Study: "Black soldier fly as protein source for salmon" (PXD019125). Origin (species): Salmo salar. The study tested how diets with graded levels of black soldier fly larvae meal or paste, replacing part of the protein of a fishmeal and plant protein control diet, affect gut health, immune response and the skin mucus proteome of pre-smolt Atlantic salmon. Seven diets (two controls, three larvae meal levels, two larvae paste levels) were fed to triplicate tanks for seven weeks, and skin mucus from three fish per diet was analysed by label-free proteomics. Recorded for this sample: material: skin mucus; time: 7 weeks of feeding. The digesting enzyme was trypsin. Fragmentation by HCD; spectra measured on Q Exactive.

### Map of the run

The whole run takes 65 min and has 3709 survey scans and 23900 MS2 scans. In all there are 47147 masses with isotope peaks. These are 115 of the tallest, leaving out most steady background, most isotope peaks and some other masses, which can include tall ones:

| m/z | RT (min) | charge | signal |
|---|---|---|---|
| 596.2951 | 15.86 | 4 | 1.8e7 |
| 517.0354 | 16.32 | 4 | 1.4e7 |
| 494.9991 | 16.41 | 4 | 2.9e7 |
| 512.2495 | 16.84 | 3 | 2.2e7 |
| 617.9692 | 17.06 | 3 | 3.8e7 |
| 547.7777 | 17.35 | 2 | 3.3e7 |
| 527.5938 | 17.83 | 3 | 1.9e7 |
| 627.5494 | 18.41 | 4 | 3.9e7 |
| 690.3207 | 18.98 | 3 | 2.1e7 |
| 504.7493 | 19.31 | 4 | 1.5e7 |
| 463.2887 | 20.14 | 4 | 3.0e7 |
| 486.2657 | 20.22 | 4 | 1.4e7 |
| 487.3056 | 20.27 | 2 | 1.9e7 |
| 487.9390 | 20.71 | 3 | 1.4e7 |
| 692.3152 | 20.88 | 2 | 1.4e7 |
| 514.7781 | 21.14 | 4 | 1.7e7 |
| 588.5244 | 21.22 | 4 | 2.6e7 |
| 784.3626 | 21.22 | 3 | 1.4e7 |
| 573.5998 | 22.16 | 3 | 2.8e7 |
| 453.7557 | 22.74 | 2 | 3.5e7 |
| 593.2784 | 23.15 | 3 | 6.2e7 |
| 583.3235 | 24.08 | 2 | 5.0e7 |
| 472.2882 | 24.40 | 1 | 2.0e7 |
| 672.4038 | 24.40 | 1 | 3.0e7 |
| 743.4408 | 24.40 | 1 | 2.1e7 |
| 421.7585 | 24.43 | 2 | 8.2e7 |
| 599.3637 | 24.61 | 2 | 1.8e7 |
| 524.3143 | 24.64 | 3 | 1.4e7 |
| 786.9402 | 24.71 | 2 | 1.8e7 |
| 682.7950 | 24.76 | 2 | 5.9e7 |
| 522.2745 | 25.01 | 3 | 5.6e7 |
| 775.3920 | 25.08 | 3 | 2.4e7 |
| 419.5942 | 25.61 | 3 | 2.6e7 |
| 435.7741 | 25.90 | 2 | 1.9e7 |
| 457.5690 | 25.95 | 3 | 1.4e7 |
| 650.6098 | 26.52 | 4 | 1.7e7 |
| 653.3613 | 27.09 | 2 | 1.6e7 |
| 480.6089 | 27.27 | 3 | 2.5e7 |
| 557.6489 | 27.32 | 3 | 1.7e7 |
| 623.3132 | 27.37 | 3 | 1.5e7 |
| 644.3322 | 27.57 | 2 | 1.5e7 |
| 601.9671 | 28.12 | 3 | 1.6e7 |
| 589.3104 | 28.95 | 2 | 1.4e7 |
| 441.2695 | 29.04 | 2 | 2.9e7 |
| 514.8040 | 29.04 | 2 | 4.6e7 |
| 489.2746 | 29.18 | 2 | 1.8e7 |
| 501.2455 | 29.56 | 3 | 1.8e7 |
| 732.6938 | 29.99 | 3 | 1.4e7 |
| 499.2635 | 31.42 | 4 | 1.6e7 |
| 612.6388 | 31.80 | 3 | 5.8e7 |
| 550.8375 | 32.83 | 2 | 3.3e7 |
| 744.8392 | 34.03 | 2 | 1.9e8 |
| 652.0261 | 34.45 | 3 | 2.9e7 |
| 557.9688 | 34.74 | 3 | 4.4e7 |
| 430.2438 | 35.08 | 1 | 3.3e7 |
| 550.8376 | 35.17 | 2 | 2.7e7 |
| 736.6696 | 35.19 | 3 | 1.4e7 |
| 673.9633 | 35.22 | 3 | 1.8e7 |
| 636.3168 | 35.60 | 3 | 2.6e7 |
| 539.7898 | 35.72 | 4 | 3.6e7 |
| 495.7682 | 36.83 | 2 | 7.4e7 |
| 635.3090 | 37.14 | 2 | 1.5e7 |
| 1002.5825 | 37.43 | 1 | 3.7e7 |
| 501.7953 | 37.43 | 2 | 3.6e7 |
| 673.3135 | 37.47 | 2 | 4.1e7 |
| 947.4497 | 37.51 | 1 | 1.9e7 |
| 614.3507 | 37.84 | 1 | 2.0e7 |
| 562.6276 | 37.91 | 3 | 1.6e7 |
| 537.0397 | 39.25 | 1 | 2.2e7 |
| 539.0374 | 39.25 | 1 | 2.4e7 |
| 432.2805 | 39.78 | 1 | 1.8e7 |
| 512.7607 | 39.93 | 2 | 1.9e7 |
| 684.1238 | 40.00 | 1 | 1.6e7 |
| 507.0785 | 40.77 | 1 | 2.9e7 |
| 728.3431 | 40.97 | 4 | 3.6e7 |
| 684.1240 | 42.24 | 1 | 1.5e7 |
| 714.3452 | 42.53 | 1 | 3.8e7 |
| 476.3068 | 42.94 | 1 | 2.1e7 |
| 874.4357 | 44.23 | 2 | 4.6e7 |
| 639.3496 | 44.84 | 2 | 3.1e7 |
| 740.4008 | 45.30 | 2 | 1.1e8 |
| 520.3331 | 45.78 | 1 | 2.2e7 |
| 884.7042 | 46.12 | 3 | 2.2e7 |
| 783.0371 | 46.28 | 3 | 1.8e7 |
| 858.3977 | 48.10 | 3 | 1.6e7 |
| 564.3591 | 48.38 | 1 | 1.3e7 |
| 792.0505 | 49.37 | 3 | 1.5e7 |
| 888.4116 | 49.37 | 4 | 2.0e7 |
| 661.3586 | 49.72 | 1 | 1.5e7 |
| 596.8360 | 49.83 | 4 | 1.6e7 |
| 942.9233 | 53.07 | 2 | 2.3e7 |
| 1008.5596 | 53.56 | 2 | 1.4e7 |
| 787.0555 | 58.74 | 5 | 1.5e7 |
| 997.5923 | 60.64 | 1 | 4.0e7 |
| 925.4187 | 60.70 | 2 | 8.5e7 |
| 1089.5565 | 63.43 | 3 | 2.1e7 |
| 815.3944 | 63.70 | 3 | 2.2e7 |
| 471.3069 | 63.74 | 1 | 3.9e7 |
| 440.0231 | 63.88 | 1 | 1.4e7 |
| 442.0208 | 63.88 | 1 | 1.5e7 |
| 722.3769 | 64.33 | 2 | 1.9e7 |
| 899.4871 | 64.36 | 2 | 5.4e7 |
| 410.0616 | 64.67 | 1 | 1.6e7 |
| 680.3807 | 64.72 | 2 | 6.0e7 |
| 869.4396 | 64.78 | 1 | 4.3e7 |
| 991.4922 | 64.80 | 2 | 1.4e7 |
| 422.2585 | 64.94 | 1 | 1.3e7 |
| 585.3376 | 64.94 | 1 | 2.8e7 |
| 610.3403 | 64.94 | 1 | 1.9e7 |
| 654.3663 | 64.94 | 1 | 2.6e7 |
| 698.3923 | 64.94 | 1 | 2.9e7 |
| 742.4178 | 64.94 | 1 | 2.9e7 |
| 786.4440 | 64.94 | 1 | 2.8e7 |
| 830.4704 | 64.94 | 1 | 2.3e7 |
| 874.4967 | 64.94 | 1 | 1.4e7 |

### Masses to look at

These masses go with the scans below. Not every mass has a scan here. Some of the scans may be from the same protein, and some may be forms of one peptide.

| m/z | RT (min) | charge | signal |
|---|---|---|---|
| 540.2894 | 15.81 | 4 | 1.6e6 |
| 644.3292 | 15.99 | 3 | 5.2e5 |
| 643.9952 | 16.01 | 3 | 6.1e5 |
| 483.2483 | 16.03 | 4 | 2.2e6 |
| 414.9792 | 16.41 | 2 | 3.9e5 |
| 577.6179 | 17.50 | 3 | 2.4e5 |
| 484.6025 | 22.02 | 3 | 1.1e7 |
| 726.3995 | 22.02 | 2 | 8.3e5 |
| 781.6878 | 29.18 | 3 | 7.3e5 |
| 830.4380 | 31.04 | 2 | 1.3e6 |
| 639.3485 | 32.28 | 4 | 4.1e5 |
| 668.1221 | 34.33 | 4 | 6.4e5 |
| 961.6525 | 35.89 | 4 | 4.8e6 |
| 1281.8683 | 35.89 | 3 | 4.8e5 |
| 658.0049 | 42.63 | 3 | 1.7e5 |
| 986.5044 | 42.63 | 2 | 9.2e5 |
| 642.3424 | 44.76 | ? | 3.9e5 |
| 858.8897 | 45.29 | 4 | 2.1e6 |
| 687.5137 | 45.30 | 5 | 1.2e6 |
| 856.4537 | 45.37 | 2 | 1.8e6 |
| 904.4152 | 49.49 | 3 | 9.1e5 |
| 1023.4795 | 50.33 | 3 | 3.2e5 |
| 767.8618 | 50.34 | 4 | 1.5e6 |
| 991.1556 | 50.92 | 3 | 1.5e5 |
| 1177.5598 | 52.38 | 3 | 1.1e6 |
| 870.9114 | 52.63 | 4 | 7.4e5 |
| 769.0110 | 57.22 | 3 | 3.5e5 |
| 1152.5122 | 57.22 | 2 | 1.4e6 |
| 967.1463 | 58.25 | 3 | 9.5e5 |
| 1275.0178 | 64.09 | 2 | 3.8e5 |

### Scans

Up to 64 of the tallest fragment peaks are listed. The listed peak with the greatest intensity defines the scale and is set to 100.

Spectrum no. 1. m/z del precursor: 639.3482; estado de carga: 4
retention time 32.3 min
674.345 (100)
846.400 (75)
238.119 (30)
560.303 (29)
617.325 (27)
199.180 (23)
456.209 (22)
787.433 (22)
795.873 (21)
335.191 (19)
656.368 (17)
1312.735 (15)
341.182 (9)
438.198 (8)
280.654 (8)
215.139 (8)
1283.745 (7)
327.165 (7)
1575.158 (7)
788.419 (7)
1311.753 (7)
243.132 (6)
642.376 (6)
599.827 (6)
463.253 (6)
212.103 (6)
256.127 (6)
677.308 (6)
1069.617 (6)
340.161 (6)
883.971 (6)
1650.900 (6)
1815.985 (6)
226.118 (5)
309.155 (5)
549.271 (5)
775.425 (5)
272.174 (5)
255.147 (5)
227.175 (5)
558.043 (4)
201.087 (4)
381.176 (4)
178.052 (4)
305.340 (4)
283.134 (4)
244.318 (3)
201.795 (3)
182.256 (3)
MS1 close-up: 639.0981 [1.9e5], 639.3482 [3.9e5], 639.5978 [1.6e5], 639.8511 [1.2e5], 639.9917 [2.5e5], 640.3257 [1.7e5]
Top hit: IEKQNTKWIGIPGTAEIGGPGASTK as its M+1 isotope
Match confidence: 0.90
Annotated peaks: 201.09 internal AE, 212.10 internal GGP, 215.14 a2, 226.12 internal PGA, 238.12 internal PGT-18, 243.13 b2, 256.13 internal PGT, 280.65 y6^2, 327.17 internal PGTA, 335.19 y3, 456.21 internal PGTAE, 463.25 y5, 560.30 y6, 599.83 b10^2, 617.33 y7, 656.37 b11^2, 674.35 y8, 775.43 b14-17^2, 787.43 y9, 883.97 b16^2, 1283.75 a11, 1311.75 b11

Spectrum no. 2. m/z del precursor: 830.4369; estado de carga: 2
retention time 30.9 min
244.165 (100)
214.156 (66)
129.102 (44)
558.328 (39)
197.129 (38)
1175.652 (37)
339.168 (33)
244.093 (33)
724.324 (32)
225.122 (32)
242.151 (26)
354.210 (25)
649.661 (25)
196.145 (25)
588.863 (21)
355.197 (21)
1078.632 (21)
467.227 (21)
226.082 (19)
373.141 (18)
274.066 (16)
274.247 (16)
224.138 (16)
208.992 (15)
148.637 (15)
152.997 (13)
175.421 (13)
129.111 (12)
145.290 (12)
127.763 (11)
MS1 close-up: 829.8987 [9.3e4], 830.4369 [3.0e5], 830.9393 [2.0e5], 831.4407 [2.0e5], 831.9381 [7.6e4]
Top hit: QLNEGQAYVVSVQPK
Match confidence: 0.90
Annotated peaks: 129.10 y1-18, 214.16 a2, 224.14 b2-18, 225.12 b2-17, 226.08 internal NE-18, 242.15 b2, 244.09 internal NE, 244.17 y2, 339.17 b3-17, 355.20 y3-17, 467.23 b4-18, 558.33 y5, 724.32 b7-17, 1175.65 y11

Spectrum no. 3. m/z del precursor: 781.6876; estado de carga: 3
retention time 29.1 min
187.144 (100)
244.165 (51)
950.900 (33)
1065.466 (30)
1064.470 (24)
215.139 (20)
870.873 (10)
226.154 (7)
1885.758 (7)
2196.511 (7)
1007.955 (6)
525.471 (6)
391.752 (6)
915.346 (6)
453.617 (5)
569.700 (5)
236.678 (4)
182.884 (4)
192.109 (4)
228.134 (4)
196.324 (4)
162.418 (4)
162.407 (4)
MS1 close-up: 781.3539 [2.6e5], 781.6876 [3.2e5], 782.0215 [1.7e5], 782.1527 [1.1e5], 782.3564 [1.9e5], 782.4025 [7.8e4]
Top hit: TLGGLC[+57.0215]GNYNGDRNDEFTNPK as its M+1 isotope
Match confidence: 0.60
Runners-up: none of these - 0.40
Annotated peaks: 187.14 a2, 215.14 b2, 226.15 y2-18, 228.13 internal LGG, 244.17 y2, 870.87 y15^2, 950.90 y16^2, 1064.47 y19^2

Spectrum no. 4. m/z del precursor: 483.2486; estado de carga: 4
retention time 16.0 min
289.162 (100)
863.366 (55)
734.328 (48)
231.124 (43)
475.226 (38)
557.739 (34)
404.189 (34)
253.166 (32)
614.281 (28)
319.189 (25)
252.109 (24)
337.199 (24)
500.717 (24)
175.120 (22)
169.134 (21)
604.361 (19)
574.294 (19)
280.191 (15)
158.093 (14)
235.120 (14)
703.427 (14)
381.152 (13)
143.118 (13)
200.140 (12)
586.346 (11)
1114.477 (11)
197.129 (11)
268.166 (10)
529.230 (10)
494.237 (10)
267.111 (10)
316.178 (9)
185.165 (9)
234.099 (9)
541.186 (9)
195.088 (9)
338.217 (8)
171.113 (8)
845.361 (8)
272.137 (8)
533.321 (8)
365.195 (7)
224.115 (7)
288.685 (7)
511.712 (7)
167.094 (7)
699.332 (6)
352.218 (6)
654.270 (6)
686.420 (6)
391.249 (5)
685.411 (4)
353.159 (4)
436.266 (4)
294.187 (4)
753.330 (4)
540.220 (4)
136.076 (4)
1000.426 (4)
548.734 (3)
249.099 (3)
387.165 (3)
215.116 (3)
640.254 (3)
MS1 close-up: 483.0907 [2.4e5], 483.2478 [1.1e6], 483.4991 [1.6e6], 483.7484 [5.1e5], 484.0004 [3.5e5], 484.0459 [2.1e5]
Top hit: AKHPVAVLGGHEC[+57.0215]VADGGR
Match confidence: 0.99
Annotated peaks: 143.12 internal VA-28, 158.09 y1-17, 167.09 internal GH-28, 169.13 internal PV-28, 171.11 internal VA, 175.12 y1, 195.09 internal GH, 197.13 internal PV, 200.14 b2, 215.12 y2-17, 235.12 internal HP, 249.10 internal HE-18, 252.11 internal GGH, 267.11 internal HE, 268.17 internal PVA, 272.14 y3-17, 289.16 y3, 319.19 b3-18, 337.20 b3, 352.22 b7^2, 353.16 y10^3, 365.20 internal LGGH, 381.15 internal GGHE, 387.17 y4-17, 404.19 y4, 475.23 y5, 500.72 y9^2, 529.23 y10^2, 533.32 b5, 548.73 y11-18^2, 557.74 y11^2, 574.29 y6, 586.35 b6-18, 604.36 b6, 614.28 y12^2, 685.41 b7-18, 699.33 y14^2, 703.43 b7, 734.33 y7, 845.36 y8-18, 863.37 y8, 1000.43 y9, 1114.48 y11

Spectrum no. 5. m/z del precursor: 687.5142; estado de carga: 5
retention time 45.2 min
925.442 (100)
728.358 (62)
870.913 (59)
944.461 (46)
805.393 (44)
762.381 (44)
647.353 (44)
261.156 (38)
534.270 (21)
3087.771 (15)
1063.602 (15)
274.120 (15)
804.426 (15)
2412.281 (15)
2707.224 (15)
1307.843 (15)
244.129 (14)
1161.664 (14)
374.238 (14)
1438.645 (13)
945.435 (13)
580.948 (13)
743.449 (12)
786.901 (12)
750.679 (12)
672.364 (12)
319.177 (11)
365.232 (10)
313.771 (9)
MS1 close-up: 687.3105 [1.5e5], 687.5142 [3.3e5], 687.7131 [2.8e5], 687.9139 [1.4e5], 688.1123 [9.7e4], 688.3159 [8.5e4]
Top hit: KDGPFASC[+57.0215]HKVLDPGMFMDNC[+57.0215]VYDIC[+57.0215]INK as its M+2 isotope
Match confidence: 0.90
Annotated peaks: 244.13 b2, 261.16 y2, 274.12 internal IC[+57.0215], 365.23 internal HKV, 374.24 y3, 534.27 y4, 580.95 b16^3, 647.35 y5, 728.36 b13^2, 762.38 y6, 805.39 b15^2, 870.91 b16^2, 925.44 y7

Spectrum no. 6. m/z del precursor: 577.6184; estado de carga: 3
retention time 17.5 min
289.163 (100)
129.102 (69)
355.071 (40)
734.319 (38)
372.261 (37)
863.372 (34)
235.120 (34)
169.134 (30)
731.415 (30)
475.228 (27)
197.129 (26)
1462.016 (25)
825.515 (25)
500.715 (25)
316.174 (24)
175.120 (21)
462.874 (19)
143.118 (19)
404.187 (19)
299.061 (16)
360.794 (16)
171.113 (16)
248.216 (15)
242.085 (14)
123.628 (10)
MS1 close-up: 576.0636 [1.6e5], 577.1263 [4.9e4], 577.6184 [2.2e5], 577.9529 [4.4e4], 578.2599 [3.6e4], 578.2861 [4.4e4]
Compared with scan 4, this peptide measures about 199.13 Da lighter. Shared peaks include that scan's y1, y3, y4, y5, y7, y8 and y9^2.
Top hit: HPVAVLGGHEC[+57.0215]VADGGR
Match confidence: 0.99
Annotated peaks: 143.12 internal VA-28, 169.13 internal PV-28, 171.11 internal VA, 175.12 y1, 197.13 internal PV, 235.12 b2, 289.16 y3, 316.17 b3-18, 404.19 y4, 475.23 y5, 500.72 y9^2, 731.42 b8, 734.32 y7, 863.37 y8

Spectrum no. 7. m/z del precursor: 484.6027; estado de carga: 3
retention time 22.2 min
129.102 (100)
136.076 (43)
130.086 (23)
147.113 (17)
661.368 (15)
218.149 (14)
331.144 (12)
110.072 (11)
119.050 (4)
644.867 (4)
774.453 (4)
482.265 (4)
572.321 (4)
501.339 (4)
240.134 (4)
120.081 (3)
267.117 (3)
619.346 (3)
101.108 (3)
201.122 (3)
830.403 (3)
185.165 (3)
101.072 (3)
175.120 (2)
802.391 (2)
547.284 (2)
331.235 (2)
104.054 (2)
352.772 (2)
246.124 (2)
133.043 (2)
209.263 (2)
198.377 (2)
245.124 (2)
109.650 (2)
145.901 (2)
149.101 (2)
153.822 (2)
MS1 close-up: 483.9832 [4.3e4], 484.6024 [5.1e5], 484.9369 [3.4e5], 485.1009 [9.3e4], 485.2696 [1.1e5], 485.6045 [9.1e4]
Top hit: YKEEKLC[+57.0215]GLLAK
Match confidence: 0.99
Annotated peaks: 101.11 imm K, 129.10 y1-18, 130.09 y1-17, 133.04 imm C(cam), 136.08 imm Y, 147.11 y1, 201.12 y2-17, 218.15 y2, 267.12 b4-17^2, 331.14 internal LC[+57.0215]G, 331.24 y3, 501.34 y5, 644.87 y11^2, 661.37 y6, 774.45 y7

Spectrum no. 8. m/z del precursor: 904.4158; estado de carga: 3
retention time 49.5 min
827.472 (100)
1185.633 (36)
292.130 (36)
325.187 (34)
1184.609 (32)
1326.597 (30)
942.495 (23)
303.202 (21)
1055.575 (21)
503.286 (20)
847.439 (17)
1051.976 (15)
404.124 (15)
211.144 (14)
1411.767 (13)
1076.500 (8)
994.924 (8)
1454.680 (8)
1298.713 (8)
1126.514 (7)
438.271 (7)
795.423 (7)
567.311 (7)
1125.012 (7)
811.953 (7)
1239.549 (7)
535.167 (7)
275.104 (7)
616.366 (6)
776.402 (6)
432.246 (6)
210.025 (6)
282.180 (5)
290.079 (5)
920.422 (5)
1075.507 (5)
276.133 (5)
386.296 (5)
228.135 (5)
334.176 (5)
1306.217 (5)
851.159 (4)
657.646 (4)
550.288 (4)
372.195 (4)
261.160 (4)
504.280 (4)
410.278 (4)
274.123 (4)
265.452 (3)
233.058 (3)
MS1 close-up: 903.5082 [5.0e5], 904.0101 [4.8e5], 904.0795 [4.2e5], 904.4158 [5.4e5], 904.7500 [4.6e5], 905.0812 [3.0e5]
Top hit: GIYQFLC[+57.0215]ENMKSYNDAC[+57.0215]LAEGVK as its M+1 isotope
Match confidence: 0.99
Annotated peaks: 303.20 y3, 334.18 b3, 404.12 internal C[+57.0215]EN, 432.25 y4, 503.29 y5, 535.17 internal C[+57.0215]ENM, 616.37 y6, 776.40 y7, 847.44 y8, 994.92 y17^2, 1076.50 y10, 1125.01 y19^2, 1239.55 y11, 1326.60 y12, 1454.68 y13

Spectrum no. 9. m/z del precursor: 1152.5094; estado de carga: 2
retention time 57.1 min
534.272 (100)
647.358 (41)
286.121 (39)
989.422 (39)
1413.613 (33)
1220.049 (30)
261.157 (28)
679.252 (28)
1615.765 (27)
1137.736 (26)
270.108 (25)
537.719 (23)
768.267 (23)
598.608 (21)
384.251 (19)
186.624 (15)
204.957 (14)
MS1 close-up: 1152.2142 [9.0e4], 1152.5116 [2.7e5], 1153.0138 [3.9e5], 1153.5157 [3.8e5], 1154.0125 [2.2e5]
Top hit: VLDPGMFMDNC[+57.0215]VYDIC[+57.0215]INK
Match confidence: 0.60
Runners-up: none of these - 0.40
Annotated peaks: 261.16 y2, 270.11 internal DPG, 286.12 internal PGM, 534.27 y4, 647.36 y5, 1413.61 y11

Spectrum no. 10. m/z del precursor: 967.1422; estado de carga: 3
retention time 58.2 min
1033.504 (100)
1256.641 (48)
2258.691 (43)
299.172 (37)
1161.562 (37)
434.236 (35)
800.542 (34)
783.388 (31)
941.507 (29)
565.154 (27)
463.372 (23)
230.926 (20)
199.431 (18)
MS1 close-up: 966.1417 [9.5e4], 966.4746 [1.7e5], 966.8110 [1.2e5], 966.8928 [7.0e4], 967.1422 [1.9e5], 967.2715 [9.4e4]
Top hit: QAVIVTMDPYQVN[+0.9840]LYQSYTTFTGTR as its M+2 isotope
Match confidence: 0.45
Runners-up: QAVIVTMDPYQ[+0.9840]VNLYQSYTTFTGTR as its M+2 isotope - 0.05; QAVIVTMDPYQVNLYQSYTTFTGTR as its M+3 isotope - 0.05; none of these - 0.45
Deamidation and a 13C precursor both add about 1 Da.
Annotated peaks for the first candidate: 299.17 b3, 434.24 y4, 783.39 y7, 1033.50 y9, 1161.56 y10

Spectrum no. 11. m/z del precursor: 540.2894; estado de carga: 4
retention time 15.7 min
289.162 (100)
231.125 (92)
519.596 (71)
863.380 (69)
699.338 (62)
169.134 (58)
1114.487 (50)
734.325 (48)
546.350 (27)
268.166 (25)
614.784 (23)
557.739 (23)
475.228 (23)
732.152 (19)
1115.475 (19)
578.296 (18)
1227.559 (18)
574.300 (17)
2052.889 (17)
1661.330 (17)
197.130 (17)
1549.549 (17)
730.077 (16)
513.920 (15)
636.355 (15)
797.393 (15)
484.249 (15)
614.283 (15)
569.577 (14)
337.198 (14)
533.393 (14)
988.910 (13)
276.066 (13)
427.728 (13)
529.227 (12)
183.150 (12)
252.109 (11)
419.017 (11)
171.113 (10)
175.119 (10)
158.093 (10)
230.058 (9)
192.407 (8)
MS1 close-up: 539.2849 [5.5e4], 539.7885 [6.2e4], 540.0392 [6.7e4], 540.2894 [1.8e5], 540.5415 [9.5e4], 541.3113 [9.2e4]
Top hit: VKAKHPVAVLGGHEC[+57.0215]VADGGR as its M+1 isotope
Match confidence: 0.99
Annotated peaks: 158.09 y1-17, 169.13 internal PV-28, 171.11 internal VA, 175.12 y1, 197.13 internal PV, 252.11 internal GGH, 268.17 internal PVA, 289.16 y3, 337.20 internal AKH, 475.23 y5, 529.23 y10^2, 546.35 b5-18, 557.74 y11^2, 574.30 y6, 614.28 y12^2, 614.78 y12^2 M+1, 699.34 y14^2, 734.33 y7, 797.39 y16^2, 863.38 y8, 1114.49 y11, 1227.56 y12

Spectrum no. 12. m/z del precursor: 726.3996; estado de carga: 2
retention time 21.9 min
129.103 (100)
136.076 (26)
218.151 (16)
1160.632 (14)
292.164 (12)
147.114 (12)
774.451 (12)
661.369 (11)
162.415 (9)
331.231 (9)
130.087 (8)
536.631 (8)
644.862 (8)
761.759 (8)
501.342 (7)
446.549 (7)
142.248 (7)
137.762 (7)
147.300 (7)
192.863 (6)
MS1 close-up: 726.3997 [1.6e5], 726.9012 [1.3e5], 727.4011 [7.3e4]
Same neutral mass as scan 7, at another charge and at about the same time. Recurring here: that scan's y1, y2, y3, y5, y6, y7 and y11^2.
Top hit: YKEEKLC[+57.0215]GLLAK
Match confidence: 0.99
Annotated peaks: 129.10 y1-18, 130.09 y1-17, 136.08 imm Y, 147.11 y1, 218.15 y2, 292.16 b2, 331.23 y3, 501.34 y5, 644.86 y11^2, 661.37 y6, 774.45 y7, 1160.63 y10

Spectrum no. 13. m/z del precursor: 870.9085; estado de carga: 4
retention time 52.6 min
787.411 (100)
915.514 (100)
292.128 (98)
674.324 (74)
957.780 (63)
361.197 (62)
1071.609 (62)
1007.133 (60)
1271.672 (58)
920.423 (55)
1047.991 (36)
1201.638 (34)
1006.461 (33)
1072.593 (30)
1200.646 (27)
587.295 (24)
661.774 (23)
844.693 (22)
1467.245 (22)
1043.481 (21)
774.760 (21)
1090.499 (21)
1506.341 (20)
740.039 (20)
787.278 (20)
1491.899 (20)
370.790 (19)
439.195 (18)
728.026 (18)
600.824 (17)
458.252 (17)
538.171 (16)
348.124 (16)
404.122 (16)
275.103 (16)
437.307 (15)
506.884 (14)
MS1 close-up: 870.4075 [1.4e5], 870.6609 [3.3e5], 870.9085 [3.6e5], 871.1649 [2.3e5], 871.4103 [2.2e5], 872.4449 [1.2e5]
Top hit: GIYQFLC[+57.0215]EN[+0.9840]MKSYNDAC[+57.0215]LAEGVKISPEWR as its M+1 isotope
Match confidence: 0.55
Runners-up: GIYQFLC[+57.0215]ENMKSYNDAC[+57.0215]LAEGVKISPEWR as its M+2 isotope - 0.15; GIYQ[+0.9840]FLC[+57.0215]ENMKSYNDAC[+57.0215]LAEGVKISPEWR as its M+1 isotope - 0.15; GIYQFLC[+57.0215]ENMKSYN[+0.9840]DAC[+57.0215]LAEGVKISPEWR as its M+1 isotope - 0.05
Deamidation and a 13C precursor both add about 1 Da.
Annotated peaks for the first candidate: 292.13 internal YQ, 361.20 y2, 439.20 internal YQF, 458.25 y7^2, 587.30 y4, 600.82 y10^2, 674.32 y5, 787.41 y6, 915.51 y7, 957.78 y24^3, 1047.99 y18^2, 1071.61 y9, 1200.65 y10, 1271.67 y11

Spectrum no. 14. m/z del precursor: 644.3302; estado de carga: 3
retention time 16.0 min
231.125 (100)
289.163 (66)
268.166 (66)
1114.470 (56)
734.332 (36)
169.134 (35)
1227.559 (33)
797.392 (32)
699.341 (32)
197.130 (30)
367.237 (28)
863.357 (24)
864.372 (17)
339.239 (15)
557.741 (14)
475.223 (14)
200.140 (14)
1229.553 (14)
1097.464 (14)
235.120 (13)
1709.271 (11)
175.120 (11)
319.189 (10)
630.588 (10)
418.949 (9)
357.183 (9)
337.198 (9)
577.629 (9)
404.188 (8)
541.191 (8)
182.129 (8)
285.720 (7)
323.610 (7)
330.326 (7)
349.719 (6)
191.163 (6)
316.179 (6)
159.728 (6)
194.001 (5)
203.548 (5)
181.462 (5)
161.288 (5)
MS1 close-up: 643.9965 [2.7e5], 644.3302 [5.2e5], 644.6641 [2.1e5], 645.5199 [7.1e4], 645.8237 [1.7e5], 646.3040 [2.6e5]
Top hit: AKHPVAVLGGHEC[+57.0215]VADGGR as its M+1 isotope
Match confidence: 0.99
Annotated peaks: 169.13 internal PV-28, 175.12 y1, 182.13 b2-18, 197.13 internal PV, 200.14 b2, 235.12 internal HP, 268.17 internal PVA, 289.16 y3, 319.19 b3-18, 337.20 b3, 367.24 internal PVAV, 404.19 y4, 475.22 y5, 557.74 y11^2, 699.34 y14^2, 734.33 y7, 797.39 y16^2, 863.36 y8, 1097.46 y11-17, 1114.47 y11, 1227.56 y12

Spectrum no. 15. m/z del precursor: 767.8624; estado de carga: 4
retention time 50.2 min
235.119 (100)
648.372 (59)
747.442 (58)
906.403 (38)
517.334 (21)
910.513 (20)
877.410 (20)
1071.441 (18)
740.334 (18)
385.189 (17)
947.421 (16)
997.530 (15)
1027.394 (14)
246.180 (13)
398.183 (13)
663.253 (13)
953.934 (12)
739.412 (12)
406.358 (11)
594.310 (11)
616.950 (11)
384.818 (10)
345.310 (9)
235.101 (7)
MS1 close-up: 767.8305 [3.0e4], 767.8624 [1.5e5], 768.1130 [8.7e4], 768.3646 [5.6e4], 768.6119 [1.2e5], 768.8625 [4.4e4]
Top hit: PHYLTFDGERFDFQGTC[+57.0215]SYVMATVVK
Match confidence: 0.90
Annotated peaks: 235.12 b2, 246.18 y2, 398.18 b3, 517.33 y5, 594.31 b5-18, 648.37 y6, 747.44 y7, 877.41 b14^2, 910.51 y8, 947.42 b16-18^2, 997.53 y9, 1071.44 b18-17^2

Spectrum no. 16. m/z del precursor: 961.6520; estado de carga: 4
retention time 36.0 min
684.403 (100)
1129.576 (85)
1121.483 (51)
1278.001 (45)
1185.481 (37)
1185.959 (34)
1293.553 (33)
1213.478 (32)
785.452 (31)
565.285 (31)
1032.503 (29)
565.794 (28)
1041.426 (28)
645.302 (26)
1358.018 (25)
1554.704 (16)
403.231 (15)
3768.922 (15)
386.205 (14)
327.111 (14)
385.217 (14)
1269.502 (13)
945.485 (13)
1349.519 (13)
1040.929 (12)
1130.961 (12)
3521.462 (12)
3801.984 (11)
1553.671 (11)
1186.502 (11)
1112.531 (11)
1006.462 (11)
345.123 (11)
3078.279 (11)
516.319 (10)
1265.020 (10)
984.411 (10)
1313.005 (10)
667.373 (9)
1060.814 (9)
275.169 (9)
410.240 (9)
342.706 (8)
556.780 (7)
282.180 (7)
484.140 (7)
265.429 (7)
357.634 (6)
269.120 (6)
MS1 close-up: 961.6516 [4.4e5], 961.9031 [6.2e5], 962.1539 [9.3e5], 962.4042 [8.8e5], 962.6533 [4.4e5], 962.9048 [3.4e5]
Top hit: FAQSWRTEDGDLFC[+57.0215]HDDC[+57.0215]QGEC[+57.0215]PSC[+57.0215]TPALQQK
Match confidence: 0.90
Annotated peaks: 275.17 y2, 282.18 internal PAL, 327.11 internal C[+57.0215]PS-18, 342.71 y6^2, 345.12 internal C[+57.0215]PS, 385.22 y3-18, 386.21 y3-17, 403.23 y3, 410.24 internal PALQ, 516.32 y4, 556.78 y10-17^2, 565.29 y10^2, 645.30 y11^2, 667.37 y6-17, 684.40 y6, 785.45 y7, 945.49 y8, 1006.46 b8, 1032.50 y9, 1040.93 b17^2, 1041.43 b17^2 M+1, 1112.53 y10-17, 1121.48 b9, 1129.58 y10, 1213.48 b20^2, 1269.50 b21-17^2, 1278.00 b21^2, 1293.55 b11, 1349.52 b22-17^2, 1358.02 b22^2

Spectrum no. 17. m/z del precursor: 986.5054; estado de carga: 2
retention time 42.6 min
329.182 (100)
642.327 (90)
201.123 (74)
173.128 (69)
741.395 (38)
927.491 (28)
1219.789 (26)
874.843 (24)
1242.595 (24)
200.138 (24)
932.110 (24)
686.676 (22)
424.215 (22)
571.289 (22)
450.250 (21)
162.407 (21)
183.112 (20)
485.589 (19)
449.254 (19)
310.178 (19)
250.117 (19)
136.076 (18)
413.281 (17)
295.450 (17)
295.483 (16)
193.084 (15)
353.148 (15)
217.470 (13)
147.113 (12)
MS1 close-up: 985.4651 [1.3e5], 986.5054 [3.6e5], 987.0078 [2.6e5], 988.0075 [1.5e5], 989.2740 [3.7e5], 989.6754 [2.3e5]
Top hit: TVQVTSNSDISVVAFNYK
Match confidence: 0.99
Annotated peaks: 136.08 imm Y, 147.11 y1, 173.13 a2, 183.11 b2-18, 201.12 b2, 310.18 y2, 329.18 b3, 424.22 y3, 571.29 y4, 642.33 y5, 741.40 y6, 927.49 y8

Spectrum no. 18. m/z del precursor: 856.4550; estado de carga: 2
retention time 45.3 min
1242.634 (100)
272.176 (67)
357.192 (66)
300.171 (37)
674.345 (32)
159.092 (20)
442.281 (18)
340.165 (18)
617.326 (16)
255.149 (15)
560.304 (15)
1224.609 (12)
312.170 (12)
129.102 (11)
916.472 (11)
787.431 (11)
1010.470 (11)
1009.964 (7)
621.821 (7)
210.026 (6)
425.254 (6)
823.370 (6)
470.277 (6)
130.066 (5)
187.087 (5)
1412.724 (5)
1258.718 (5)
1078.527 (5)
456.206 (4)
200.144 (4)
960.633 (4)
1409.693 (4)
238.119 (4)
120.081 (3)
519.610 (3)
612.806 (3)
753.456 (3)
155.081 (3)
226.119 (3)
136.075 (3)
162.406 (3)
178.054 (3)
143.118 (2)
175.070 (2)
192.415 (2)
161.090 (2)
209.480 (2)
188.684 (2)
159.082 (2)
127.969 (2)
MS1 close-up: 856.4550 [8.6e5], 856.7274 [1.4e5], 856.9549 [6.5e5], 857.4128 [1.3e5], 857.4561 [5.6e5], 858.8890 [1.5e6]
Top hit: WIGIPGTAEIGGPGASTK
Match confidence: 0.90
Annotated peaks: 129.10 y1-18, 155.08 internal PG, 159.09 imm W, 226.12 internal PGA, 272.18 a2, 300.17 b2, 357.19 b3, 442.28 a4, 456.21 internal PGTAE, 470.28 b4, 560.30 y6, 617.33 y7, 621.82 y14^2, 674.35 y8, 787.43 y9, 916.47 y10, 1242.63 y14

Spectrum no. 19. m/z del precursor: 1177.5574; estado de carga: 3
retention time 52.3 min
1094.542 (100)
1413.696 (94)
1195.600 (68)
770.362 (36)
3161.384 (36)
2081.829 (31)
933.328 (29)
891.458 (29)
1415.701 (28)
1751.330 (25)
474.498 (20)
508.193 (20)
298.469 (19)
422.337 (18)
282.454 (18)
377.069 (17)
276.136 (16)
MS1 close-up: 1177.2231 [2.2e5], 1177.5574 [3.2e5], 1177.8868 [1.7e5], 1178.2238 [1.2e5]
Top hit: FSTGDSSVVFPTDQLGTDYVAFTPVQGPSNMHK as its M+1 isotope
Match confidence: 0.60
Runners-up: none of these - 0.40
Annotated peaks: 770.36 y7, 1094.54 y10, 1195.60 y11, 1413.70 y13, 1415.70 y26-18^2

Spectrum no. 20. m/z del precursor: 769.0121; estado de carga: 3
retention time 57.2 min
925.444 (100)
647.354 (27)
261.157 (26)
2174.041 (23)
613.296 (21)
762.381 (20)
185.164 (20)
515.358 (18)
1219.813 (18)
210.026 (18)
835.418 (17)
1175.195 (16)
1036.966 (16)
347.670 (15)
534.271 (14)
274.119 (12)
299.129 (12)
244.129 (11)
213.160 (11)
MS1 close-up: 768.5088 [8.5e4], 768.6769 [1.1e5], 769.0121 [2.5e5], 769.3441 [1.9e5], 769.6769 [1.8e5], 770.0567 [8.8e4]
Top hit: VLDPGMFMDNC[+57.0215]VYDIC[+57.0215]INK as its M+1 isotope
Match confidence: 0.90
Annotated peaks: 185.16 a2, 213.16 b2, 244.13 y2-17, 261.16 y2, 274.12 internal IC[+57.0215], 534.27 y4, 613.30 b6, 647.35 y5, 762.38 y6, 925.44 y7

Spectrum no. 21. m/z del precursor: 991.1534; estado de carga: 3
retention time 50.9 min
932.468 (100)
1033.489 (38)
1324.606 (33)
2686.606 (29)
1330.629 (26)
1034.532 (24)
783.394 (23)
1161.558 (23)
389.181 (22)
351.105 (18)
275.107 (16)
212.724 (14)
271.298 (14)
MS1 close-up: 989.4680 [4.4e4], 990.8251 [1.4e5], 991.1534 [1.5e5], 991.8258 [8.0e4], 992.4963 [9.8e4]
Top hit: RAMIVTMEPYQVNLYQSYTTFTGTR as its M+1 isotope
Match confidence: 0.60
Runners-up: none of these - 0.40
Annotated peaks: 389.18 internal PYQ, 783.39 y7, 932.47 b8, 1033.49 y9, 1161.56 y10, 1324.61 y11

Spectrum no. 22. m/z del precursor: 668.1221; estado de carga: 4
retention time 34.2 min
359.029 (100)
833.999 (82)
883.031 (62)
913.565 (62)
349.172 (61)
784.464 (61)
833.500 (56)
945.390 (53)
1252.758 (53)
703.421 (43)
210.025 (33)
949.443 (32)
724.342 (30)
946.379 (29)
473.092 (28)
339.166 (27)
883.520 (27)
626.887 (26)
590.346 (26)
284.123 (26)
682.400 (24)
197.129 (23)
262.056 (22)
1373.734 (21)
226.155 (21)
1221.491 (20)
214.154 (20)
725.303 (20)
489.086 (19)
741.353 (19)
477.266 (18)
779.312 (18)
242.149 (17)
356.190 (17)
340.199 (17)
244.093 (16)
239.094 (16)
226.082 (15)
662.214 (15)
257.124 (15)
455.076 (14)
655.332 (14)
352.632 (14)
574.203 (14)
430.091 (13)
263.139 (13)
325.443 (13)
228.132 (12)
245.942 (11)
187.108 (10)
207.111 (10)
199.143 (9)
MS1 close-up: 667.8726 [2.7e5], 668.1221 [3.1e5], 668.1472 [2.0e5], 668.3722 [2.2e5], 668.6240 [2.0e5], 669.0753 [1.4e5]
Top hit: QLNEGQAYVVSVQPKNPLIIKSDK as its M+1 isotope
Match confidence: 0.90
Annotated peaks: 214.15 a2, 242.15 b2, 257.12 internal GQA, 339.17 b3-17, 340.20 internal PKN, 349.17 y3, 356.19 b3, 477.27 y4, 590.35 y5, 626.89 y11^2, 682.40 y12-17^2, 741.35 b7, 833.50 y15^2, 834.00 y15^2 M+1, 883.03 y16^2, 913.57 y8, 1252.76 y11

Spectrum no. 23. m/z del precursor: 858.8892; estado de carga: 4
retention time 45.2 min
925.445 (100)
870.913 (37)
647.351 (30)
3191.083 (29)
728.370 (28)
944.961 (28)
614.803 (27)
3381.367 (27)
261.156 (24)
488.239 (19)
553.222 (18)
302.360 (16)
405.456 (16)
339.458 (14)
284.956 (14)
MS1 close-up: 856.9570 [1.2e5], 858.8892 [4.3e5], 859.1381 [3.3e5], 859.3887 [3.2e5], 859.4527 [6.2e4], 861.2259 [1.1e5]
Top hit: KDGPFASC[+57.0215]HKVLDPGMFMDNC[+57.0215]VYDIC[+57.0215]INK as its M+1 isotope
Match confidence: 0.60
Runners-up: none of these - 0.40
Annotated peaks: 261.16 y2, 647.35 y5, 870.91 b16^2, 925.45 y7

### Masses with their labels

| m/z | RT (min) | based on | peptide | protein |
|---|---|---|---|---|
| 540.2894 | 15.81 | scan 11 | VKAKHPVAVLGGHEC[+57.0215]VADGGR as its M+1 isotope | LOW QUALITY PROTEIN: IgGFc-binding protein (A0ABM3ECM6) |
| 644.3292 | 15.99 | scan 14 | AKHPVAVLGGHEC[+57.0215]VADGGR as its M+1 isotope | LOW QUALITY PROTEIN: IgGFc-binding protein (A0ABM3ECM6) |
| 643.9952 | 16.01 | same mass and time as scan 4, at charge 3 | AKHPVAVLGGHEC[+57.0215]VADGGR | LOW QUALITY PROTEIN: IgGFc-binding protein (A0ABM3ECM6) |
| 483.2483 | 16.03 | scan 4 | AKHPVAVLGGHEC[+57.0215]VADGGR | LOW QUALITY PROTEIN: IgGFc-binding protein (A0ABM3ECM6) |
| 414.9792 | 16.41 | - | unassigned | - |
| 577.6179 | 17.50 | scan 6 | HPVAVLGGHEC[+57.0215]VADGGR | LOW QUALITY PROTEIN: IgGFc-binding protein (A0ABM3ECM6) |
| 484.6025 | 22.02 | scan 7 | YKEEKLC[+57.0215]GLLAK | LOW QUALITY PROTEIN: IgGFc-binding protein (A0ABM3ECM6) |
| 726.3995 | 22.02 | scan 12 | YKEEKLC[+57.0215]GLLAK | LOW QUALITY PROTEIN: IgGFc-binding protein (A0ABM3ECM6) |
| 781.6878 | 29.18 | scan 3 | TLGGLC[+57.0215]GNYNGDRNDEFTNPK as its M+1 isotope (uncertain) | LOW QUALITY PROTEIN: IgGFc-binding protein (A0ABM3ECM6), if the peptide is right |
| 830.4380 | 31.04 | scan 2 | QLNEGQAYVVSVQPK | LOW QUALITY PROTEIN: IgGFc-binding protein (A0ABM3ECM6) |
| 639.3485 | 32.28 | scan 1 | IEKQNTKWIGIPGTAEIGGPGASTK as its M+1 isotope | LOW QUALITY PROTEIN: IgGFc-binding protein (A0ABM3ECM6) |
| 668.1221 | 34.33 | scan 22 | QLNEGQAYVVSVQPKNPLIIKSDK as its M+1 isotope | a variant or close relative of LOW QUALITY PROTEIN: IgGFc-binding protein (A0ABM3ECM6) |
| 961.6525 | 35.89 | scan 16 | FAQSWRTEDGDLFC[+57.0215]HDDC[+57.0215]QGEC[+57.0215]PSC[+57.0215]TPALQQK | LOW QUALITY PROTEIN: IgGFc-binding protein (A0ABM3ECM6) |
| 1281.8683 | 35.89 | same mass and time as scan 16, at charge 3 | FAQSWRTEDGDLFC[+57.0215]HDDC[+57.0215]QGEC[+57.0215]PSC[+57.0215]TPALQQK | LOW QUALITY PROTEIN: IgGFc-binding protein (A0ABM3ECM6) |
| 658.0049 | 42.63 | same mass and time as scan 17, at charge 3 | TVQVTSNSDISVVAFNYK | LOW QUALITY PROTEIN: IgGFc-binding protein (A0ABM3ECM6) |
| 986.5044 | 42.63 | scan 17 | TVQVTSNSDISVVAFNYK | LOW QUALITY PROTEIN: IgGFc-binding protein (A0ABM3ECM6) |
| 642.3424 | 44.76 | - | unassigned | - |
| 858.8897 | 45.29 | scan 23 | KDGPFASC[+57.0215]HKVLDPGMFMDNC[+57.0215]VYDIC[+57.0215]INK as its M+1 isotope (uncertain) | LOW QUALITY PROTEIN: IgGFc-binding protein (A0ABM3ECM6), if the peptide is right |
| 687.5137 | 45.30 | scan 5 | KDGPFASC[+57.0215]HKVLDPGMFMDNC[+57.0215]VYDIC[+57.0215]INK as its M+2 isotope | LOW QUALITY PROTEIN: IgGFc-binding protein (A0ABM3ECM6) |
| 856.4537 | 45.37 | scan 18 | WIGIPGTAEIGGPGASTK | LOW QUALITY PROTEIN: IgGFc-binding protein (A0ABM3ECM6) |
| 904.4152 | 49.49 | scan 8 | GIYQFLC[+57.0215]ENMKSYNDAC[+57.0215]LAEGVK as its M+1 isotope | LOW QUALITY PROTEIN: IgGFc-binding protein (A0ABM3ECM6) |
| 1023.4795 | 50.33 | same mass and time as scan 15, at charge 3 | PHYLTFDGERFDFQGTC[+57.0215]SYVMATVVK | LOW QUALITY PROTEIN: IgGFc-binding protein (A0ABM3ECM6) |
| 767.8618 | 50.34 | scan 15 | PHYLTFDGERFDFQGTC[+57.0215]SYVMATVVK | LOW QUALITY PROTEIN: IgGFc-binding protein (A0ABM3ECM6) |
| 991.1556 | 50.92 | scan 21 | RAMIVTMEPYQVNLYQSYTTFTGTR as its M+1 isotope (uncertain) | LOW QUALITY PROTEIN: IgGFc-binding protein (A0ABM3ECM6), if the peptide is right |
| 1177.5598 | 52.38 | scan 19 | FSTGDSSVVFPTDQLGTDYVAFTPVQGPSNMHK as its M+1 isotope (uncertain) | a variant or close relative of LOW QUALITY PROTEIN: IgGFc-binding protein (A0ABM3ECM6), if the peptide is right |
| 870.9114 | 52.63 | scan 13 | GIYQFLC[+57.0215]EN[+0.9840]MKSYNDAC[+57.0215]LAEGVKISPEWR as its M+1 isotope (uncertain) | LOW QUALITY PROTEIN: IgGFc-binding protein (A0ABM3ECM6) |
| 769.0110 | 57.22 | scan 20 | VLDPGMFMDNC[+57.0215]VYDIC[+57.0215]INK as its M+1 isotope | LOW QUALITY PROTEIN: IgGFc-binding protein (A0ABM3ECM6) |
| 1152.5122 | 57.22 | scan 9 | VLDPGMFMDNC[+57.0215]VYDIC[+57.0215]INK (uncertain) | LOW QUALITY PROTEIN: IgGFc-binding protein (A0ABM3ECM6), if the peptide is right |
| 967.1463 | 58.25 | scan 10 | QAVIVTMDPYQVN[+0.9840]LYQSYTTFTGTR as its M+2 isotope (only a guess) | a variant or close relative of LOW QUALITY PROTEIN: IgGFc-binding protein (A0ABM3ECM6), if the peptide is right |
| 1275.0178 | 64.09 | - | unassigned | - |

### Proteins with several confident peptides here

- Scans 1, 2, 4, 5, 6, 7, 8, 11, 12, 13, 14, 15, 16, 17, 18, 20 and 22: 15 peptides of LOW QUALITY PROTEIN: IgGFc-binding protein (LOC106595311, A0ABM3ECM6) or of its close relatives. Scans 3, 9, 10, 19, 21 and 23 may belong here too.